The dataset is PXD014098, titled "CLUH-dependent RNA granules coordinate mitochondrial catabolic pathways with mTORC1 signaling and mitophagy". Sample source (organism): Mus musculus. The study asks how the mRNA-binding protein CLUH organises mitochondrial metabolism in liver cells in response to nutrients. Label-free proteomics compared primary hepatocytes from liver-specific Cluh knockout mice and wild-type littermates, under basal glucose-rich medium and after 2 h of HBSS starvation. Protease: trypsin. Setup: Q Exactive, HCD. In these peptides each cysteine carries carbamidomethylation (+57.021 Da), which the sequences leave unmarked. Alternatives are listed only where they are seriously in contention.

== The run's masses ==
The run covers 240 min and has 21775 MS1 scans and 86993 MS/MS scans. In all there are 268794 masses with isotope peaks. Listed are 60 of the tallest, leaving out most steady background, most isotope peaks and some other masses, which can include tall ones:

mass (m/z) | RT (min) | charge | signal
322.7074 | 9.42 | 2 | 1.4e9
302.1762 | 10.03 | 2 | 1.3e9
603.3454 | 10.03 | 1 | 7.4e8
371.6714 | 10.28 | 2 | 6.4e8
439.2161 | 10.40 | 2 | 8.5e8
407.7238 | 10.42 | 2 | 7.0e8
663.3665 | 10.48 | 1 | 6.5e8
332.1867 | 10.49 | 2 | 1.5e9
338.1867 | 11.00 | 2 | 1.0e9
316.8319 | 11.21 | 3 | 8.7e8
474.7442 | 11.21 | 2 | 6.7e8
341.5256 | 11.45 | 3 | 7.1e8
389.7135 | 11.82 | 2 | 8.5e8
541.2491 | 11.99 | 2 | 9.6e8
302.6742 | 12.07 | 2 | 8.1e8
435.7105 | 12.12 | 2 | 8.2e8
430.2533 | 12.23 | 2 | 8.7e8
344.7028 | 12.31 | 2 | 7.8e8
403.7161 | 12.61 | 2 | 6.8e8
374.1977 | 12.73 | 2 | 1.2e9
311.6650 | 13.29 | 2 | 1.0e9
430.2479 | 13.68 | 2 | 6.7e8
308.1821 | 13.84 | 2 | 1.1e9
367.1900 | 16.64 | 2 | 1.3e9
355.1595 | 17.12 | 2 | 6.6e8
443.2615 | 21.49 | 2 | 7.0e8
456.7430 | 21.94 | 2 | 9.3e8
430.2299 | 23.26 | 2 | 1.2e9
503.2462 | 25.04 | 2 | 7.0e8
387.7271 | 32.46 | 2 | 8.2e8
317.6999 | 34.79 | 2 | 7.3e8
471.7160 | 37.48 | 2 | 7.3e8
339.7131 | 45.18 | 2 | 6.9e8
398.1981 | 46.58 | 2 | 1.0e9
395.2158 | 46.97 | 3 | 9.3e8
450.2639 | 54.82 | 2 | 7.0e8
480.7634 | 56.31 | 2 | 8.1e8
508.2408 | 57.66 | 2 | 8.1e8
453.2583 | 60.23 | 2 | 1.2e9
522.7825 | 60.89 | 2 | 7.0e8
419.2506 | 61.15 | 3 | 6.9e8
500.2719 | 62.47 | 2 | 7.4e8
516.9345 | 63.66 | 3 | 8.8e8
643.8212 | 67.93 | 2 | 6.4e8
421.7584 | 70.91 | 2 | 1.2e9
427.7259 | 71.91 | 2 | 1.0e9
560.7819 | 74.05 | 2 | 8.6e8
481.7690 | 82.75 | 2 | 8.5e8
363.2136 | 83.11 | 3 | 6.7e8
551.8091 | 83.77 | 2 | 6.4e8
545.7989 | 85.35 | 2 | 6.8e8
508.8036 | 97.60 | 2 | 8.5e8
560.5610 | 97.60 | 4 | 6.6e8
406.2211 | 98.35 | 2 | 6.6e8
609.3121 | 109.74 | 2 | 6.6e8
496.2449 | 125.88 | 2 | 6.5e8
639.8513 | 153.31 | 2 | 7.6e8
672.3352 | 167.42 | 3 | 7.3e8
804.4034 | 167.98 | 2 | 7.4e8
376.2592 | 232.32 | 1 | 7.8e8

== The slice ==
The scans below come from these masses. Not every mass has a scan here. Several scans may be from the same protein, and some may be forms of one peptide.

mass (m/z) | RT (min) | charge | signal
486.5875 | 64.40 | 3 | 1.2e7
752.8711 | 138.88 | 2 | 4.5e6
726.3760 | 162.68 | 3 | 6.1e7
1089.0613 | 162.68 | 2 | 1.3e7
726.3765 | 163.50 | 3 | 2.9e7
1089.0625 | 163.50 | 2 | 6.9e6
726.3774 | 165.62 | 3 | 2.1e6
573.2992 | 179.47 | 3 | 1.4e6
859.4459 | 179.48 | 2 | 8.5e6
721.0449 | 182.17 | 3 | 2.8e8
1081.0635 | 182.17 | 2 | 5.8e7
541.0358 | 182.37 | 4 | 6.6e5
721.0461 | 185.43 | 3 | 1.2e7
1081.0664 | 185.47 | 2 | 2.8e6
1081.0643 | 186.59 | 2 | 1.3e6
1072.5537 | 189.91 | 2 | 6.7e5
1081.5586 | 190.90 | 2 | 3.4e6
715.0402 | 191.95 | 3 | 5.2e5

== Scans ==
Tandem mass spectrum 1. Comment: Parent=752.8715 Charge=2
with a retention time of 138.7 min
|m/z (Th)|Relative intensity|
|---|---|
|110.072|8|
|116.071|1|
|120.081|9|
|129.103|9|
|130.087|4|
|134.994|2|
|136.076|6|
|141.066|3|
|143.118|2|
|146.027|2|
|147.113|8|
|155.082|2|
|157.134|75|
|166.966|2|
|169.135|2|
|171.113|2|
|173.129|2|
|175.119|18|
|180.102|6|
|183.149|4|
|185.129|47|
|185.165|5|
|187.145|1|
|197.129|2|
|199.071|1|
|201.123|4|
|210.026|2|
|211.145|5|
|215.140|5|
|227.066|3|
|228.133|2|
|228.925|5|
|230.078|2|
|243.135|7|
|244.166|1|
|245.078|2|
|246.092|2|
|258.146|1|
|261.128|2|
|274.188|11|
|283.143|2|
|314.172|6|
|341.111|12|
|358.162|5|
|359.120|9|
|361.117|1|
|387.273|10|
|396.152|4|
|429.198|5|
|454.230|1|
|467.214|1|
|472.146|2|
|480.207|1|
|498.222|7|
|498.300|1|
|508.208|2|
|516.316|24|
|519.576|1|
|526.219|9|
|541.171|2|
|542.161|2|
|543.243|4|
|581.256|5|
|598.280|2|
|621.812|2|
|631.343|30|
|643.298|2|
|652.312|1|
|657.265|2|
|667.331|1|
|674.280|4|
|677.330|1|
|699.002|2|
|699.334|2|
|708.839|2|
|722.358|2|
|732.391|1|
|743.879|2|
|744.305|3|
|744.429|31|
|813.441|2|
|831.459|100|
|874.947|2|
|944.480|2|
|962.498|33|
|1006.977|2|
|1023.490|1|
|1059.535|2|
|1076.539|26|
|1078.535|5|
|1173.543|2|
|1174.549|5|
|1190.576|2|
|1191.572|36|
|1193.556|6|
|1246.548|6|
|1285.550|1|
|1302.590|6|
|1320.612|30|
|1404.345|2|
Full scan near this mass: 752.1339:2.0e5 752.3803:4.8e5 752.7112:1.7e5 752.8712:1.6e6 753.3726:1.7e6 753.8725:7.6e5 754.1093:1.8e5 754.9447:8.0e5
Marked peaks:
- 175.119: y1 +R
- 274.188: y2 +V
- 387.273: y3 +I
- 516.316: y4 +E
- 631.343: y5 +D
- 744.429: y6 +L
- 831.459: y7 +S
- 962.498: y8 +M
- 1076.539: y9 +N
- 1191.572: y10 +N[Deamidated]
- 1320.612: y11 +E
- 185.129: b2 +AL
- 314.172: b3 +E
- 429.198: b4 +N[Deamidated]
- 543.243: b5 +N
- 674.280: b6 +M
- 498.300: y4-H2O
- 813.441: y7-H2O
- 944.480: y8-H2O
- 1174.549: y10-NH3
- 708.839: y12-NH3 2+
- 526.219: b5-NH3
- 157.134: a2
- 173.129: internal SL-CO
- 201.123: internal SL
- 215.140: internal LE-CO
- 227.066: internal EN[Deamidated]-H2O
- 230.078: internal N[Deamidated]N
- 243.135: internal LE
- 245.078: internal EN[Deamidated]
- 246.092: internal NM
- 341.111: internal EN[Deamidated]N-H2O
- 358.162: internal LEN[Deamidated]
- 359.120: internal EN[Deamidated]N
- 361.117: internal N[Deamidated]NM
Candidate: ALEN[Deamidated]NMSLDEIVR
Certainty: very high, 99%

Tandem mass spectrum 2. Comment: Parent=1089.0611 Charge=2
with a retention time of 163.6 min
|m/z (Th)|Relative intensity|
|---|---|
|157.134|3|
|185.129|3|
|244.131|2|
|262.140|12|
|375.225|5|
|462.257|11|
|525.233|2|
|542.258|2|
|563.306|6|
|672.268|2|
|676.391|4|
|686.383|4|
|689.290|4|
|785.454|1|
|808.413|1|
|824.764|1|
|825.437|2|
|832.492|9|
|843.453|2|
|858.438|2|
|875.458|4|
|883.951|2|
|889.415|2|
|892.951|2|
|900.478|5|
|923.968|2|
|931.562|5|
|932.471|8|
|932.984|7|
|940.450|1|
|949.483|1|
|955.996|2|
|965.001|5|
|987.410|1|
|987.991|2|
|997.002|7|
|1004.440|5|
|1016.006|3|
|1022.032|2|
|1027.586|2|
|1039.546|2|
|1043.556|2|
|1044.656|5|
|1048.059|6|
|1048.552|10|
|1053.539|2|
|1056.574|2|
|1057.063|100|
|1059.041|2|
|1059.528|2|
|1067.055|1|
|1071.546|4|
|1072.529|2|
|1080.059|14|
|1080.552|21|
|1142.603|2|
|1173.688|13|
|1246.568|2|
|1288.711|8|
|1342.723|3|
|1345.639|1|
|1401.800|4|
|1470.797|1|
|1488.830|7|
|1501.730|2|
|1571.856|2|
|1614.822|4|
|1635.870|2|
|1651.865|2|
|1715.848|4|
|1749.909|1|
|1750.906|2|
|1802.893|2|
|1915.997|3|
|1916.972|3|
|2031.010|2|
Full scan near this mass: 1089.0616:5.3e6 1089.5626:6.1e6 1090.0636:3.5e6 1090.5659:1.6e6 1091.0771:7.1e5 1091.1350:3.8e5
Marked peaks:
- 262.140: y2 +DK
- 375.225: y3 +I
- 462.257: y4 +S
- 563.306: y5 +T
- 676.391: y6 +L
- 832.492: y7 +R
- 931.562: y8 +V
- 1044.656: y9 +I
- 1173.688: y10 +E
- 1288.711: y11 +D
- 1401.800: y12 +L
- 1488.830: y13 +S
- 1635.870: y14 +M[Oxidation]
- 1749.909: y15 +N
- 875.458: y15 2+
- 932.471: y16 2+ +N
- 997.002: y17 2+ +E
- 1053.539: y18 2+ +L
- 185.129: b2 +AL
- 542.258: b5 +ENN
- 689.290: b6 +M[Oxidation]
- 889.415: b8 +SL
- 1004.440: b9 +D
- 1246.568: b11 +EI
- 1345.639: b12 +V
- 1501.730: b13 +R
- 1614.822: b14 +L
- 858.438: b15 2+ +T
- 1802.893: b16 +S
- 1915.997: b17 +I
- 2031.010: b18 +D
- 1016.006: b18 2+
- 244.131: y2-H2O
- 900.478: y16-CH4SO 2+
- 923.968: y16-NH3 2+
- 965.001: y17-CH4SO 2+
- 987.991: y17-H2O 2+
- 525.233: b5-NH3
- 672.268: b6-NH3
- 987.410: b9-NH3
- 1651.865: b15-CH4SO
- 892.951: b16-H2O 2+
- 949.483: b17-H2O 2+
- 157.134: a2
- 1057.063: p-CH4SO 2+
- 1080.059: p-H2O 2+
- 1080.552: p-NH3 2+
- 1750.906: y15 iso1
Candidate: ALENNM[Oxidation]SLDEIVRLTSIDK
Certainty: very high, 99%

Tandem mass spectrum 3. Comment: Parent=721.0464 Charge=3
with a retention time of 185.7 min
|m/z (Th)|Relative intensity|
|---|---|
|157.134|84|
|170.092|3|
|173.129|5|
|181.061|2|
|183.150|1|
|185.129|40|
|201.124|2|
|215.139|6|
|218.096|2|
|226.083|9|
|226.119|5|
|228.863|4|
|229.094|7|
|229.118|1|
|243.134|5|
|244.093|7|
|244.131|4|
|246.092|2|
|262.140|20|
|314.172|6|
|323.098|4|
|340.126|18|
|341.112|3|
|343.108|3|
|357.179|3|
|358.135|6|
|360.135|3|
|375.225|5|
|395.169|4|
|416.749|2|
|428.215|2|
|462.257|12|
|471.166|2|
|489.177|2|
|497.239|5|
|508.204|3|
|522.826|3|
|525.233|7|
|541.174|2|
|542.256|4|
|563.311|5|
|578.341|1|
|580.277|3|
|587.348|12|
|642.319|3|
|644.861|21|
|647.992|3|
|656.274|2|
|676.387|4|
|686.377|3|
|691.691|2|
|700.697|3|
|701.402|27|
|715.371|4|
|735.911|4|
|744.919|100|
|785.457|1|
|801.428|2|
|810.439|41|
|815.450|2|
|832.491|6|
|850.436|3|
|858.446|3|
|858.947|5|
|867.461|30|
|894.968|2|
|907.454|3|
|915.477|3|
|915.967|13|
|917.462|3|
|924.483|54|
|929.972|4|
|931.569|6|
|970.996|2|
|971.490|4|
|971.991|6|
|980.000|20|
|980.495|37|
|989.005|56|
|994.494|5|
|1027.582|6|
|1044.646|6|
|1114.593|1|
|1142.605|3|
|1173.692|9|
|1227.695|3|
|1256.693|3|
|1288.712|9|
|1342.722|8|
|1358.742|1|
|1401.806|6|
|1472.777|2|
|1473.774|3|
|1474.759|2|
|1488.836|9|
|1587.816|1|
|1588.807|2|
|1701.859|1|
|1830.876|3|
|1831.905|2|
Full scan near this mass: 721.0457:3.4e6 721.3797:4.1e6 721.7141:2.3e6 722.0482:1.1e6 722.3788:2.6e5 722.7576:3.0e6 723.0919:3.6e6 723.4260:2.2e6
Against scan 2, this peptide measures about 15.99 Da lighter. The peaks in common include scan 2's y4, y6, y7, y9, y10, y11, y12 and y13. Shifted by that mass, divided by the ion's charge: that scan's b15 2+ to 850.436, y15 2+ to 867.461, y16 2+ to 924.483, y17 2+ to 989.005.
Marked peaks:
- 262.140: y2 +DK
- 375.225: y3 +I
- 462.257: y4 +S
- 676.387: y6 +LT
- 832.491: y7 +R
- 416.749: y7 2+
- 1044.646: y9 +IV
- 522.826: y9 2+
- 1173.692: y10 +E
- 587.348: y10 2+
- 1288.712: y11 +D
- 644.861: y11 2+
- 1401.806: y12 +L
- 701.402: y12 2+
- 1488.836: y13 +S
- 744.919: y13 2+
- 810.439: y14 2+ +M
- 867.461: y15 2+ +N
- 924.483: y16 2+ +N
- 989.005: y17 2+ +E
- 185.129: b2 +AL
- 314.172: b3 +E
- 428.215: b4 +N
- 542.256: b5 +N
- 850.436: b15 2+
- 244.131: y2-H2O
- 578.341: y10-H2O 2+
- 735.911: y13-H2O 2+
- 801.428: y14-H2O 2+
- 858.947: y15-NH3 2+
- 915.477: y16-H2O 2+
- 915.967: y16-NH3 2+
- 980.000: y17-H2O 2+
- 980.495: y17-NH3 2+
- 525.233: b5-NH3
- 656.274: b6-NH3
- 157.134: a2
- 715.371: p-NH3 3+
- 173.129: internal SL-CO
- 201.124: internal SL
- 215.139: internal LT
- 218.096: internal NM-CO
- 226.083: internal EN-H2O
- 229.094: internal NN
- 229.118: internal LD
- 243.134: internal LE
- 244.093: internal EN
- 246.092: internal NM
- 340.126: internal ENN-H2O
- 357.179: internal LEN
- 358.135: internal ENN
- 360.135: internal NNM
- 489.177: internal ENNM
Candidate: ALENNMSLDEIVRLTSIDK
Certainty: very high, 99%

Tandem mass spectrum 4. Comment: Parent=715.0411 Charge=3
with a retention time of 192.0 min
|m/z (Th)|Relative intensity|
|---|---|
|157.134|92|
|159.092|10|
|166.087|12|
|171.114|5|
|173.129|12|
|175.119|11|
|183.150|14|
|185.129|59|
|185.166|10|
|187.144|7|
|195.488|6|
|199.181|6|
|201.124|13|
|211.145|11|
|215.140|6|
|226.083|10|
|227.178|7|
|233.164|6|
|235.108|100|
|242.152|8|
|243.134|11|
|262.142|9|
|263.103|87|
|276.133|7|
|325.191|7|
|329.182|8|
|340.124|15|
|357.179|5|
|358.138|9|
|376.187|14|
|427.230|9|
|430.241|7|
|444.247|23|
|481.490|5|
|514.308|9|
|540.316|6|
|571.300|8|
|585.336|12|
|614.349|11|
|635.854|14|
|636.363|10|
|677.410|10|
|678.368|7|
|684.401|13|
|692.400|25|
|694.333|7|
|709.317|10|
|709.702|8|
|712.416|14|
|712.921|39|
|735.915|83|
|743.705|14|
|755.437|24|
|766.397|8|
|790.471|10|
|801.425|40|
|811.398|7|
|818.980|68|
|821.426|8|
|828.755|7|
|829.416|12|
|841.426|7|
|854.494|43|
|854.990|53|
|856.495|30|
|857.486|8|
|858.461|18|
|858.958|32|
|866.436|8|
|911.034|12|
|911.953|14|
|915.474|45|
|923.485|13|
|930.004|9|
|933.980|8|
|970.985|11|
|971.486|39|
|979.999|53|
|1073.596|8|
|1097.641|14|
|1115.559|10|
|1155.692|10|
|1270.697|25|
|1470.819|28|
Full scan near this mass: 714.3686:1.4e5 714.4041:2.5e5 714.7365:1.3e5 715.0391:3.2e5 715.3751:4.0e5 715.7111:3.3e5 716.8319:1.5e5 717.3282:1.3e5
Compared with scan 3, this peptide measures about 18.02 Da lighter. Recurring here: that scan's b2 and y2. Moved by the same mass, divided by the ion's charge: that scan's y4 to 444.247, y10 to 1155.692, y11 to 1270.697, y11 2+ to 635.854, y12 2+ to 692.400.
Marked peaks:
- 262.142: y2 +DK
- 444.247: y4 +S[Dehydrated]I
- 1155.692: y10
- 1270.697: y11 +D
- 635.854: y11 2+
- 692.400: y12 2+ +L
- 1470.819: y13 +S
- 735.915: y13 2+
- 801.425: y14 2+ +M
- 858.461: y15 2+ +N
- 915.474: y16 2+ +N
- 979.999: y17 2+ +E
- 185.129: b2 +AL
- 970.985: y17-H2O 2+
- 971.486: y17-NH3 2+
- 841.426: b15-H2O 2+
- 157.134: a2
- 340.124: internal ENN-H2O
- 357.179: internal LEN
- 358.138: internal ENN
- 858.958: y15 2+ iso1
Candidate: ALENNMSLDEIVRLTS[Dehydrated]IDK
Certainty: low, 55%
Other possibilities: ALENNMSLDEIVRLTSID[Dehydrated]K [very low, 15%]; ALENNMSLD[Dehydrated]EIVRLTSIDK [very low, 5%]; something else [very low, 25%]
Localization is not certain.

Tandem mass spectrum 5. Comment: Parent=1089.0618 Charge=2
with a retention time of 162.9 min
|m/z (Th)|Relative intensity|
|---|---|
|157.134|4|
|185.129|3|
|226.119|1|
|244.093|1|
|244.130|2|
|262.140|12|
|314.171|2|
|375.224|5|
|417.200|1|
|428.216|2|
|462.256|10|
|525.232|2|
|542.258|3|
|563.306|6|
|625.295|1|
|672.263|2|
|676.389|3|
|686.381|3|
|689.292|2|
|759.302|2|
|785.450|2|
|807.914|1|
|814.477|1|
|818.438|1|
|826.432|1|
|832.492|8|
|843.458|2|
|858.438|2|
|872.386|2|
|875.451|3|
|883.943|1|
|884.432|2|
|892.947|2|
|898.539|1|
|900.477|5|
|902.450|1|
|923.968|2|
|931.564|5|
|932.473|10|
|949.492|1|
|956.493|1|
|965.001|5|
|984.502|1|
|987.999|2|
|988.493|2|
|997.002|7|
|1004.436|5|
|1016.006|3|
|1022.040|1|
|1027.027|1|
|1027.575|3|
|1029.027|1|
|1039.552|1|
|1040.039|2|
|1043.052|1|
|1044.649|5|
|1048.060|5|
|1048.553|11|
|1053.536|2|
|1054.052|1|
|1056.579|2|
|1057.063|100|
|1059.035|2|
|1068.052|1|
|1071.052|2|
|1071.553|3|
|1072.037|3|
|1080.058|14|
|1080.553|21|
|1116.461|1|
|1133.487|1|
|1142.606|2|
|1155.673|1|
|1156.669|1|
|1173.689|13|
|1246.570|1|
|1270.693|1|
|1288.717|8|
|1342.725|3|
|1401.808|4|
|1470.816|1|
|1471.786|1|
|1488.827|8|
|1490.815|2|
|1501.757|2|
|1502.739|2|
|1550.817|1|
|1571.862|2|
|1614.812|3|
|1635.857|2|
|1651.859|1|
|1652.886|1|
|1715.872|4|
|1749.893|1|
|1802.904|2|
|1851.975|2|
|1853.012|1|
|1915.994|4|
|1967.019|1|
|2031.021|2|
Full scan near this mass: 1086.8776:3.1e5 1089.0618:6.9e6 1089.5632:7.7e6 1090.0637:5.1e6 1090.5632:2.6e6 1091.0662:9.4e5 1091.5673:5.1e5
Same precursor as scan 2. Shared peaks include scan 2's y12, y13, y14, y15, y15 2+, y16 2+, y17 2+ and y18 2+.
Marked peaks:
- 262.140: y2 +DK
- 375.224: y3 +I
- 462.256: y4 +S
- 563.306: y5 +T
- 676.389: y6 +L
- 832.492: y7 +R
- 931.564: y8 +V
- 1044.649: y9 +I
- 1173.689: y10 +E
- 1288.717: y11 +D
- 1401.808: y12 +L
- 1488.827: y13 +S
- 1635.857: y14 +M[Oxidation]
- 818.438: y14 2+
- 1749.893: y15 +N
- 875.451: y15 2+
- 932.473: y16 2+ +N
- 997.002: y17 2+ +E
- 1053.536: y18 2+ +L
- 185.129: b2 +AL
- 314.171: b3 +E
- 428.216: b4 +N
- 542.258: b5 +N
- 689.292: b6 +M[Oxidation]
- 1004.436: b9 +SLD
- 1133.487: b10 +E
- 1246.570: b11 +I
- 1501.757: b13 +VR
- 1614.812: b14 +L
- 807.914: b14 2+
- 1715.872: b15 +T
- 858.438: b15 2+
- 1802.904: b16 +S
- 1915.994: b17 +I
- 2031.021: b18 +D
- 1016.006: b18 2+
- 244.130: y2-H2O
- 814.477: y7-H2O
- 1155.673: y10-H2O
- 1156.669: y10-NH3
- 1270.693: y11-H2O
- 1470.816: y13-H2O
- 1471.786: y13-NH3
- 1571.862: y14-CH4SO
- 843.458: y15-CH4SO 2+
- 900.477: y16-CH4SO 2+
- 923.968: y16-NH3 2+
- 965.001: y17-CH4SO 2+
- 987.999: y17-H2O 2+
- 988.493: y17-NH3 2+
- 525.232: b5-NH3
- 625.295: b6-CH4SO
- 672.263: b6-NH3
- 759.302: b7-NH3
- 872.386: b8-NH3
- 1116.461: b10-NH3
- 1550.817: b14-CH4SO
- 1651.859: b15-CH4SO
- 892.947: b16-H2O 2+
- 1851.975: b17-CH4SO
- 949.492: b17-H2O 2+
- 1967.019: b18-CH4SO
- 157.134: a2
- 1057.063: p-CH4SO 2+
- 1080.058: p-H2O 2+
- 1080.553: p-NH3 2+
- 244.093: internal EN
- 417.200: internal TSID
Candidate: ALENNM[Oxidation]SLDEIVRLTSIDK
Certainty: very high, 99%

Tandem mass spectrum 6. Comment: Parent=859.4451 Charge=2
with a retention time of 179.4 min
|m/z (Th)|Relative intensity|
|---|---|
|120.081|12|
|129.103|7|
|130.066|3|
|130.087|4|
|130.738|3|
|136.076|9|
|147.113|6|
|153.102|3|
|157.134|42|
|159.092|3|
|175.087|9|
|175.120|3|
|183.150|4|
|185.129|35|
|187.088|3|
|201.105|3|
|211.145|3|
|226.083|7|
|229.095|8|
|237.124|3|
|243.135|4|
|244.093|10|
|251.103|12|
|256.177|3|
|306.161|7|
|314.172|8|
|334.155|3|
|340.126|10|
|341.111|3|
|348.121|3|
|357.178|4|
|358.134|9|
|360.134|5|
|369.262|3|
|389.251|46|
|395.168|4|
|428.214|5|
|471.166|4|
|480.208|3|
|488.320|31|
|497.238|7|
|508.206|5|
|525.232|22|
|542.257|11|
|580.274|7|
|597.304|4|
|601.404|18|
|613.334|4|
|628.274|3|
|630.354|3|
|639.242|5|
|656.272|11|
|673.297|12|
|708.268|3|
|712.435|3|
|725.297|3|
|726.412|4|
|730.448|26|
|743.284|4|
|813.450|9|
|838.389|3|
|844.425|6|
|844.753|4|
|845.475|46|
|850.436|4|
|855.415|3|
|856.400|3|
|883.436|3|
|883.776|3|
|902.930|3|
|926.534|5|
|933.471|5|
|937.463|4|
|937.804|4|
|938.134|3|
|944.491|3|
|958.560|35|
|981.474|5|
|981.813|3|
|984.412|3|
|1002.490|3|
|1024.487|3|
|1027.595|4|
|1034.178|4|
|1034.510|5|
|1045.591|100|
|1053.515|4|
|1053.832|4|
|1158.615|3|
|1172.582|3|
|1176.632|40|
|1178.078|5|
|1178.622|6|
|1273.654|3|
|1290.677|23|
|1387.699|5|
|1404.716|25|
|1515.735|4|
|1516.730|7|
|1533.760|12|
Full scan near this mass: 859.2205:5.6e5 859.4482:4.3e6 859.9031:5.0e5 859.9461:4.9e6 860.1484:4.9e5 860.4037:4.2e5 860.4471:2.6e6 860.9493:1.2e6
Relative to scan 3, the neutral mass is about 443.24 Da lighter. Recurring here: that scan's b2, b3, b4 and b5. Shifted by that mass: that scan's y7 to 389.251 (y3 here), y9 to 601.404 (y5 here), y10 to 730.448 (y6 here), y11 to 845.475 (y7 here), y12 to 958.560 (y8 here).
Marked peaks:
- 389.251: y3 +RLT
- 488.320: y4 +V
- 601.404: y5 +I
- 730.448: y6 +E
- 845.475: y7 +D
- 958.560: y8 +L
- 1045.591: y9 +S
- 1176.632: y10 +M
- 1290.677: y11 +N
- 1404.716: y12 +N
- 1533.760: y13 +E
- 185.129: b2 +AL
- 314.172: b3 +E
- 428.214: b4 +N
- 542.257: b5 +N
- 673.297: b6 +M
- 712.435: y6-H2O
- 1158.615: y10-H2O
- 1273.654: y11-NH3
- 1387.699: y12-NH3
- 1516.730: y13-NH3
- 525.232: b5-NH3
- 656.272: b6-NH3
- 157.134: a2
- 850.436: p-H2O 2+
- 226.083: internal EN-H2O
- 229.095: internal NN
- 243.135: internal LE
- 244.093: internal EN
- 256.177: internal VR
- 340.126: internal ENN-H2O
- 357.178: internal LEN
- 358.134: internal ENN
- 360.134: internal NNM
- 369.262: internal IVR
Candidate: ALENNMSLDEIVRLT
Certainty: very high, 99%

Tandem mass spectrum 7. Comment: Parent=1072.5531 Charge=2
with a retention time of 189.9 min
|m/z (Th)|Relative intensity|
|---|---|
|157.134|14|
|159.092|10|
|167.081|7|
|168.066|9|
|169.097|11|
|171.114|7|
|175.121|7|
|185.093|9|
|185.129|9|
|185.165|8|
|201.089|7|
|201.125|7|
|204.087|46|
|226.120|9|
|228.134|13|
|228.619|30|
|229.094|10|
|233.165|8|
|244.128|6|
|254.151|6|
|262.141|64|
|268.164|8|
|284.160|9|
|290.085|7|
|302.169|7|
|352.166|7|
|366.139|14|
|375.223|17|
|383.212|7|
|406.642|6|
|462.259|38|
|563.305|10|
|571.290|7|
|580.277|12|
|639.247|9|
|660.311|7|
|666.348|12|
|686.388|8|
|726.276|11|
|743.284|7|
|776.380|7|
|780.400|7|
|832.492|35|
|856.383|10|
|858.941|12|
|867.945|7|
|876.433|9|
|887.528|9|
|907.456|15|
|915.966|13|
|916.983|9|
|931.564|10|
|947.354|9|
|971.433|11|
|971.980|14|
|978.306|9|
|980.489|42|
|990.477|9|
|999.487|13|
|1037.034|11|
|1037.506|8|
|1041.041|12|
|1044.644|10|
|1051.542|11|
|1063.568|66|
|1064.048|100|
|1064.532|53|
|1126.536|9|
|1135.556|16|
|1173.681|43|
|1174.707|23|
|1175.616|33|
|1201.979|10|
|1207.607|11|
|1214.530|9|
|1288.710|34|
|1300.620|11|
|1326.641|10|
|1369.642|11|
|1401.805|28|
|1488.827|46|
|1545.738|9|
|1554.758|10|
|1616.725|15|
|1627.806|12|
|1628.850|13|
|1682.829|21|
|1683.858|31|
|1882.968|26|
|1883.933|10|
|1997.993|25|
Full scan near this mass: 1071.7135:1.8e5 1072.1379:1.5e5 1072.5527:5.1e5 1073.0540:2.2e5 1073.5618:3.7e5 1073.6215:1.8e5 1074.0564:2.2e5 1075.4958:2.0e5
Against scan 3, the neutral mass is about 17.03 Da lighter. The peaks in common include that scan's y3, y4, y7, y9, y10, y11, y12 and y13. Shifted by that mass, divided by the ion's charge: that scan's y15 2+ to 858.941, y16 2+ to 915.966, y17 2+ to 980.489.
Marked peaks:
- 262.141: y2 +DK
- 375.223: y3 +I
- 462.259: y4 +S
- 563.305: y5 +T
- 832.492: y7 +RL
- 931.564: y8 +V
- 1044.644: y9 +I
- 1173.681: y10 +E
- 1288.710: y11 +D
- 1401.805: y12 +L
- 1488.827: y13 +S
- 858.941: y15 2+ +N[Ammonia-loss]M
- 915.966: y16 2+ +N
- 980.489: y17 2+ +E
- 1037.034: y18 2+ +L
- 185.129: b2 +AL
- 856.383: b8
- 971.433: b9 +D
- 1682.829: b15
- 1882.968: b17 +SI
- 1997.993: b18 +D
- 999.487: b18 2+
- 244.128: y2-H2O
- 907.456: y16-NH3 2+
- 971.980: y17-NH3 2+
- 639.247: b6-NH3
- 726.276: b7-NH3
- 876.433: b16-H2O 2+
- 990.477: b18-H2O 2+
- 157.134: a2
- 1064.048: p-NH3 2+
- 201.125: internal SL
- 284.160: internal LTS-H2O
- 302.169: internal LTS
Candidate: ALENN[Ammonia-loss]MSLDEIVRLTSIDK
Certainty: moderate, 65%
Other possibilities: ALEN[Ammonia-loss]NMSLDEIVRLTSIDK [very low, 10%]; something else [very low, 25%]
Localization is not certain.

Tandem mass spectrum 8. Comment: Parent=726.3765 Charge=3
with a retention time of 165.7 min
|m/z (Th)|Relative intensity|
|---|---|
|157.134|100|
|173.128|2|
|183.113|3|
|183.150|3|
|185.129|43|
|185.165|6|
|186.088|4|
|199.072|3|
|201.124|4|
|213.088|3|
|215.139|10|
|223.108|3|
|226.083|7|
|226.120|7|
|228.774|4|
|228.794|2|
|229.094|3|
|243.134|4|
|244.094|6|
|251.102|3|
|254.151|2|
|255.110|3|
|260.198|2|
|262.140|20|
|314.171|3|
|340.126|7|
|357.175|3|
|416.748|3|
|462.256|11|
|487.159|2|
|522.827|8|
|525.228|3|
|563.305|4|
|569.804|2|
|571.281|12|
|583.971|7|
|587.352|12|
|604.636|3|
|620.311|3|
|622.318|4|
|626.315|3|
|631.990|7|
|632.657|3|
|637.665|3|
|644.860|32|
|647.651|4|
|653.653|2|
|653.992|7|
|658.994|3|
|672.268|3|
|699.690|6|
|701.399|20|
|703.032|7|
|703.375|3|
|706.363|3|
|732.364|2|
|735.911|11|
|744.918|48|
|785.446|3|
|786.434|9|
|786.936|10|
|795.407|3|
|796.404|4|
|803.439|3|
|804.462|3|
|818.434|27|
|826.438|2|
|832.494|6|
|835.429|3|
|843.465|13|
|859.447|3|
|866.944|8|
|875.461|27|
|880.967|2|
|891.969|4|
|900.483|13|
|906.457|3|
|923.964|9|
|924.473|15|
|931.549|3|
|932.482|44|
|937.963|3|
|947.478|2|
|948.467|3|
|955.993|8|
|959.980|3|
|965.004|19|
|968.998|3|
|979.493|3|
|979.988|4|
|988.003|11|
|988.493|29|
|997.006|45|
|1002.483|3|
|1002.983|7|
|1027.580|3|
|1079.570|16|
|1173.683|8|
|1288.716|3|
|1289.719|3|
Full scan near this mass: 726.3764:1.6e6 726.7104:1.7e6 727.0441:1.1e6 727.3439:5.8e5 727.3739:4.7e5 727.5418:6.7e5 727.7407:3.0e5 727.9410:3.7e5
Same neutral mass as scan 2, at another charge, but 2 min later. The peaks in common include scan 2's y5, y7, y8, y10, y11, y15 2+, y16 2+ and y17 2+.
Marked peaks:
- 262.140: y2 +DK
- 462.256: y4 +SI
- 563.305: y5 +T
- 832.494: y7 +RL
- 416.748: y7 2+
- 931.549: y8 +V
- 522.827: y9 2+ +I
- 1173.683: y10 +E
- 587.352: y10 2+
- 1288.716: y11 +D
- 644.860: y11 2+
- 701.399: y12 2+ +L
- 744.918: y13 2+ +S
- 818.434: y14 2+ +M[Oxidation]
- 875.461: y15 2+ +N
- 932.482: y16 2+ +N
- 997.006: y17 2+ +E
- 185.129: b2 +AL
- 314.171: b3 +E
- 735.911: y13-H2O 2+
- 786.434: y14-CH4SO 2+
- 866.944: y15-NH3 2+
- 900.483: y16-CH4SO 2+
- 923.964: y16-NH3 2+
- 965.004: y17-CH4SO 2+
- 988.003: y17-H2O 2+
- 988.493: y17-NH3 2+
- 525.228: b5-NH3
- 672.268: b6-NH3
- 157.134: a2
- 173.128: internal SL-CO
- 183.113: internal SL-H2O
- 201.124: internal SL
- 215.139: internal LT
- 226.083: internal EN-H2O
- 229.094: internal NN
- 243.134: internal LE
- 244.094: internal EN
- 357.175: internal LEN
- 786.936: y14-CH4SO 2+ iso1
- 924.473: y16-NH3 2+ iso1
- 1289.719: y11 iso1
Candidate: ALENNM[Oxidation]SLDEIVRLTSIDK
Certainty: very high, 99%

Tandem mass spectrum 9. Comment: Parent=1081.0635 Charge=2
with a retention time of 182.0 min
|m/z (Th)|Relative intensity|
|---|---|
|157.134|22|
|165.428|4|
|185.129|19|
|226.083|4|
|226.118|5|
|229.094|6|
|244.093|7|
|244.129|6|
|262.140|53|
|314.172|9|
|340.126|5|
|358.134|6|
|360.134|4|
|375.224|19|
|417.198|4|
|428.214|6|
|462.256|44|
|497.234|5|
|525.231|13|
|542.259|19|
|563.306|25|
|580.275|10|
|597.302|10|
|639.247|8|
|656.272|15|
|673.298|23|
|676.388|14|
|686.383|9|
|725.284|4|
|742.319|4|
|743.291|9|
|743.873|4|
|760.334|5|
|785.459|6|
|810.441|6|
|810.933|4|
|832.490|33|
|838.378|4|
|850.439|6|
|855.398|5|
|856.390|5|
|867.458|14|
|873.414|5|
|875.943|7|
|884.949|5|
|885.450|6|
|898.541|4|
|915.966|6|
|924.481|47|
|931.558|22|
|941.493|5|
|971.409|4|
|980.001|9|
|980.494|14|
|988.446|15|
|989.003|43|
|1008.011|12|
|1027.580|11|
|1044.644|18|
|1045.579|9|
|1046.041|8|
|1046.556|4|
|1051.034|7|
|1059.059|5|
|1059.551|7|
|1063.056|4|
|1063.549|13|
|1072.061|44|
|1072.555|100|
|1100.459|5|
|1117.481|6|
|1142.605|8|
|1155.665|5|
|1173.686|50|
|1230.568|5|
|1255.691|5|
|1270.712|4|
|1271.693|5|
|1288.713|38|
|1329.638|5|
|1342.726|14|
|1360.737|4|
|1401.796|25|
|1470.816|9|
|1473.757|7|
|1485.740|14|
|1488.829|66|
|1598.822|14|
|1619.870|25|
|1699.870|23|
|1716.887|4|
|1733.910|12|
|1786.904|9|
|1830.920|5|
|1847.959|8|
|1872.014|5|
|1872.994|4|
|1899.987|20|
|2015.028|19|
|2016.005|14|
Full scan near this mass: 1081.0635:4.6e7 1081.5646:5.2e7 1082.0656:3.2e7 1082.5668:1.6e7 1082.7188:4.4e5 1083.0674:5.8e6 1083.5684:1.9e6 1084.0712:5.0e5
The same neutral mass as scan 3, in a different charge state, but 4 min earlier. Recurring here: that scan's y10, y11, y12, y13, y14 2+, y15 2+, y16 2+ and y17 2+.
Marked peaks:
- 262.140: y2 +DK
- 375.224: y3 +I
- 462.256: y4 +S
- 563.306: y5 +T
- 676.388: y6 +L
- 832.490: y7 +R
- 931.558: y8 +V
- 1044.644: y9 +I
- 1173.686: y10 +E
- 1288.713: y11 +D
- 1401.796: y12 +L
- 1488.829: y13 +S
- 1619.870: y14 +M
- 810.441: y14 2+
- 1733.910: y15 +N
- 867.458: y15 2+
- 1847.959: y16 +N
- 924.481: y16 2+
- 989.003: y17 2+ +E
- 185.129: b2 +AL
- 314.172: b3 +E
- 428.214: b4 +N
- 542.259: b5 +N
- 673.298: b6 +M
- 760.334: b7 +S
- 873.414: b8 +L
- 988.446: b9 +D
- 1117.481: b10 +E
- 1230.568: b11 +I
- 1329.638: b12 +V
- 1485.740: b13 +R
- 1598.822: b14 +L
- 1699.870: b15 +T
- 850.439: b15 2+
- 1786.904: b16 +S
- 1899.987: b17 +I
- 2015.028: b18 +D
- 1008.011: b18 2+
- 244.129: y2-H2O
- 1155.665: y10-H2O
- 1270.712: y11-H2O
- 1271.693: y11-NH3
- 1470.816: y13-H2O
- 1716.887: y15-NH3
- 1830.920: y16-NH3
- 915.966: y16-NH3 2+
- 980.001: y17-H2O 2+
- 980.494: y17-NH3 2+
- 525.231: b5-NH3
- 656.272: b6-NH3
- 742.319: b7-H2O
- 855.398: b8-H2O
- 856.390: b8-NH3
- 971.409: b9-NH3
- 1100.459: b10-NH3
- 884.949: b16-H2O 2+
- 885.450: b16-NH3 2+
- 941.493: b17-H2O 2+
- 157.134: a2
- 1072.061: p-H2O 2+
- 1072.555: p-NH3 2+
- 226.083: internal EN-H2O
- 229.094: internal NN
- 244.093: internal EN
- 340.126: internal ENN-H2O
- 358.134: internal ENN
- 360.134: internal NNM
- 417.198: internal TSID
Candidate: ALENNMSLDEIVRLTSIDK
Certainty: very high, 99%

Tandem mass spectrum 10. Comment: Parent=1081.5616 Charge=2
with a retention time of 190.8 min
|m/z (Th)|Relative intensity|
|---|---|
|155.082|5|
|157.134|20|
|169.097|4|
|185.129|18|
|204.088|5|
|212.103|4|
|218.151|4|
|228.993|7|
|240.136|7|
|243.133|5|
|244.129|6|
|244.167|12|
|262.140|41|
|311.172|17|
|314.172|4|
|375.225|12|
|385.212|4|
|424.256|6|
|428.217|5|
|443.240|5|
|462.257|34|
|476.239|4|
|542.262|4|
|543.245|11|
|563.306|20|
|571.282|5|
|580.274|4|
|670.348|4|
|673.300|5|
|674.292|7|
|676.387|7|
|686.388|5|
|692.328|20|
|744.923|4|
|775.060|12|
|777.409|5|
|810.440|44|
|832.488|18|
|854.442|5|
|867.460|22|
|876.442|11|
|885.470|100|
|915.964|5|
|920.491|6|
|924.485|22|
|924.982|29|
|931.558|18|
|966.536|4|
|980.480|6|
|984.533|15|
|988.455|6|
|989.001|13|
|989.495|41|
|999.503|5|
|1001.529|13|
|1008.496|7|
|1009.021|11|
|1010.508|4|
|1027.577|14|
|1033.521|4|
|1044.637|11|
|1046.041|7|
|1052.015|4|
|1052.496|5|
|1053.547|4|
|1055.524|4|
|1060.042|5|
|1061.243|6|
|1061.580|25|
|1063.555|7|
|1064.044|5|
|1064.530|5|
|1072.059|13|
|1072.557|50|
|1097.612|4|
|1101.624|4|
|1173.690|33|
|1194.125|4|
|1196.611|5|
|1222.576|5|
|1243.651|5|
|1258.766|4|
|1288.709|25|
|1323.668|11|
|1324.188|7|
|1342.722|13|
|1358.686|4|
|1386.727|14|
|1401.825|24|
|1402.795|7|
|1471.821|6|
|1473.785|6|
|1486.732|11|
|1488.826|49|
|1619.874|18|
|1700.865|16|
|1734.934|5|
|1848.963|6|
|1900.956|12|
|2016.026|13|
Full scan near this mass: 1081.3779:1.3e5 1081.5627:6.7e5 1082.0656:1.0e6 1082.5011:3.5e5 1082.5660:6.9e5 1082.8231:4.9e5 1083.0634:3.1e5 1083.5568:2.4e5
Against scan 3, this peptide measures about 0.99 Da heavier. Recurring here: scan 3's y6, y7, y9, y10, y11, y13, y13 2+ and y14 2+. Moved by the same mass, divided by the ion's charge: scan 3's b5 to 543.245, y16 2+ to 924.982, y17 2+ to 989.495.
Marked peaks:
- 262.140: y2 +DK
- 375.225: y3 +I
- 462.257: y4 +S
- 563.306: y5 +T
- 676.387: y6 +L
- 832.488: y7 +R
- 931.558: y8 +V
- 1044.637: y9 +I
- 1173.690: y10 +E
- 1288.709: y11 +D
- 1488.826: y13 +SL
- 744.923: y13 2+
- 1619.874: y14 +M
- 810.440: y14 2+
- 1848.963: y16 +NN[Deamidated]
- 924.982: y16 2+
- 989.495: y17 2+ +E
- 1046.041: y18 2+ +L
- 185.129: b2 +AL
- 314.172: b3 +E
- 428.217: b4 +N
- 543.245: b5 +N[Deamidated]
- 674.292: b6 +M
- 1486.732: b13
- 1700.865: b15 +LT
- 1900.956: b17 +SI
- 2016.026: b18 +D
- 1008.496: b18 2+
- 244.129: y2-H2O
- 1471.821: y13-NH3
- 915.964: y16-H2O 2+
- 980.480: y17-H2O 2+
- 999.503: b18-H2O 2+
- 157.134: a2
- 1072.557: p-H2O 2+
- 243.133: internal LE
Candidate: ALENN[Deamidated]MSLDEIVRLTSIDK
Certainty: moderate, 70%
Other possibilities: ALEN[Deamidated]NMSLDEIVRLTSIDK [very low, 20%]
Localization is not certain.

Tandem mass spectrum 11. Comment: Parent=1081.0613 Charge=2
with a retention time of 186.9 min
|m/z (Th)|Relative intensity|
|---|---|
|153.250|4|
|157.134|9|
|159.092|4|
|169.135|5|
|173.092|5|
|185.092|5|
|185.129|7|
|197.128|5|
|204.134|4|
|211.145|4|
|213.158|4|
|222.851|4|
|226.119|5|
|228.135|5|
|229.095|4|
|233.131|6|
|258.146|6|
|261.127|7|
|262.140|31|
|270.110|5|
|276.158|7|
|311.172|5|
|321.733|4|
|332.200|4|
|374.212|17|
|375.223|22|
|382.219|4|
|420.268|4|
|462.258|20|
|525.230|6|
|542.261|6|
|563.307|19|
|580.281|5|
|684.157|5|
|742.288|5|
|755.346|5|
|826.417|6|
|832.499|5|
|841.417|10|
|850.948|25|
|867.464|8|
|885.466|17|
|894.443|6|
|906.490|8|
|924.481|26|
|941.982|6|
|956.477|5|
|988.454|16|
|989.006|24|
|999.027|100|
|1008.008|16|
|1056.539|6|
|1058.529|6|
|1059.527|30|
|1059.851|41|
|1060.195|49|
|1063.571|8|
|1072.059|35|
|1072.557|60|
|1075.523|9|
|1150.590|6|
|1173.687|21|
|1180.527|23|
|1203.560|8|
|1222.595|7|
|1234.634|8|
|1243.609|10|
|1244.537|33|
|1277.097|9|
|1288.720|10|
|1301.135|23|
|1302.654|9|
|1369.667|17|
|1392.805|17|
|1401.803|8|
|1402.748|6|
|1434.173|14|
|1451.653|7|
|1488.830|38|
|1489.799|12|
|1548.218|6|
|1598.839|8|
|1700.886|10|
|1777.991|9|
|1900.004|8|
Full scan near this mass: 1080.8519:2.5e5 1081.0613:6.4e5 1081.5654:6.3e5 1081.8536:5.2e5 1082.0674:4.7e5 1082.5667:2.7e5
Same precursor as scan 9, but 5 min later. Shared peaks include scan 9's y7, y10, y11, y12, y13, y15 2+, y16 2+ and y17 2+.
Marked peaks:
- 262.140: y2 +DK
- 375.223: y3 +I
- 462.258: y4 +S
- 563.307: y5 +T
- 832.499: y7 +RL
- 1173.687: y10 +EIV
- 1288.720: y11 +D
- 1401.803: y12 +L
- 1488.830: y13 +S
- 867.464: y15 2+ +NM
- 924.481: y16 2+ +N
- 989.006: y17 2+ +E
- 185.129: b2 +AL
- 542.261: b5 +ENN
- 988.454: b9
- 1598.839: b14
- 1900.004: b17 +TSI
- 1008.008: b18 2+ +D
- 525.230: b5-NH3
- 941.982: b17-NH3 2+
- 999.027: b18-H2O 2+
- 157.134: a2
- 1072.059: p-H2O 2+
- 1072.557: p-NH3 2+
Candidate: ALENNMSLDEIVRLTSIDK
Certainty: very high, 99%

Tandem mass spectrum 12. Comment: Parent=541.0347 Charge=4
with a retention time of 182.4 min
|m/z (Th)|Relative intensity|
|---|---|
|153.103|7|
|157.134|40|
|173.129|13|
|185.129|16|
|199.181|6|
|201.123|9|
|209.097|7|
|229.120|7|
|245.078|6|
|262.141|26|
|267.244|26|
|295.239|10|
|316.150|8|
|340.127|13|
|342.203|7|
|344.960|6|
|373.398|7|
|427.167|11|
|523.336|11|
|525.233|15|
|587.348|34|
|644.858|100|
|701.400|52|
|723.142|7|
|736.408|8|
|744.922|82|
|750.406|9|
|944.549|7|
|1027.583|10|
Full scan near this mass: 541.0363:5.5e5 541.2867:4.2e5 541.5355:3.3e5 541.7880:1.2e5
Same neutral mass as scan 3, in a different charge state, but 3 min earlier. Recurring here: scan 3's b2, y2, y10 2+, y11 2+, y12 2+ and y13 2+.
Marked peaks:
- 262.141: y2 +DK
- 587.348: y10 2+
- 644.858: y11 2+ +D
- 701.400: y12 2+ +L
- 744.922: y13 2+ +S
- 185.129: b2 +AL
- 736.408: y13-NH3 2+
- 525.233: b5-NH3
- 157.134: a2
- 173.129: internal SL-CO
- 201.123: internal SL
- 229.120: internal LD
- 245.078: internal DE
- 316.150: internal SLD
- 342.203: internal EIV
Candidate: ALENNMSLDEIVRLTSIDK
Certainty: high, 90%

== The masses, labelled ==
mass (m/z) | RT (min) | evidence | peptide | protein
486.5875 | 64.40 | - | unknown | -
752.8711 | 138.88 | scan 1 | ALEN[Deamidated]NMSLDEIVR | Cps1
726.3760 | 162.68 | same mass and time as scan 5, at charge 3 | ALENNM[Oxidation]SLDEIVRLTSIDK | Cps1
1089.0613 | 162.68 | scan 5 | ALENNM[Oxidation]SLDEIVRLTSIDK | Cps1
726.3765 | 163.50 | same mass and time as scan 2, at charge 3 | ALENNM[Oxidation]SLDEIVRLTSIDK | Cps1
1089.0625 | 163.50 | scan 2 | ALENNM[Oxidation]SLDEIVRLTSIDK | Cps1
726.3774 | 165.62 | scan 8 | ALENNM[Oxidation]SLDEIVRLTSIDK | Cps1
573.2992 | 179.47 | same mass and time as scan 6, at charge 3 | ALENNMSLDEIVRLT | Cps1
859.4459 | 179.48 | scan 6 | ALENNMSLDEIVRLT | Cps1
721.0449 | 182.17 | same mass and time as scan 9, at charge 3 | ALENNMSLDEIVRLTSIDK | Cps1
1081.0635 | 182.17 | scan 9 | ALENNMSLDEIVRLTSIDK | Cps1
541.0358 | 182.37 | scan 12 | ALENNMSLDEIVRLTSIDK | Cps1
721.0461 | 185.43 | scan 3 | ALENNMSLDEIVRLTSIDK | Cps1
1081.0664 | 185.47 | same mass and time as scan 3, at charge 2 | ALENNMSLDEIVRLTSIDK | Cps1
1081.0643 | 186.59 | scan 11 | ALENNMSLDEIVRLTSIDK | Cps1
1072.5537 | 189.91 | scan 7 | ALENN[Ammonia-loss]MSLDEIVRLTSIDK (uncertain) | Cps1, if the peptide is right
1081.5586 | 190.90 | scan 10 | ALENN[Deamidated]MSLDEIVRLTSIDK (site uncertain) | Cps1
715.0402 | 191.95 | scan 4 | ALENNMSLDEIVRLTS[Dehydrated]IDK (uncertain) | Cps1, if the peptide is right

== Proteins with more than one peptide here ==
- Scans 1, 2, 3, 5, 6, 8, 9, 10, 11 and 12: 3 peptides of Carbamoyl-phosphate synthase [ammonia], mitochondrial (Cps1, Q8C196). These scans cover residues 857-875 of its 1500 residues. Scans 4 and 7 may belong here too.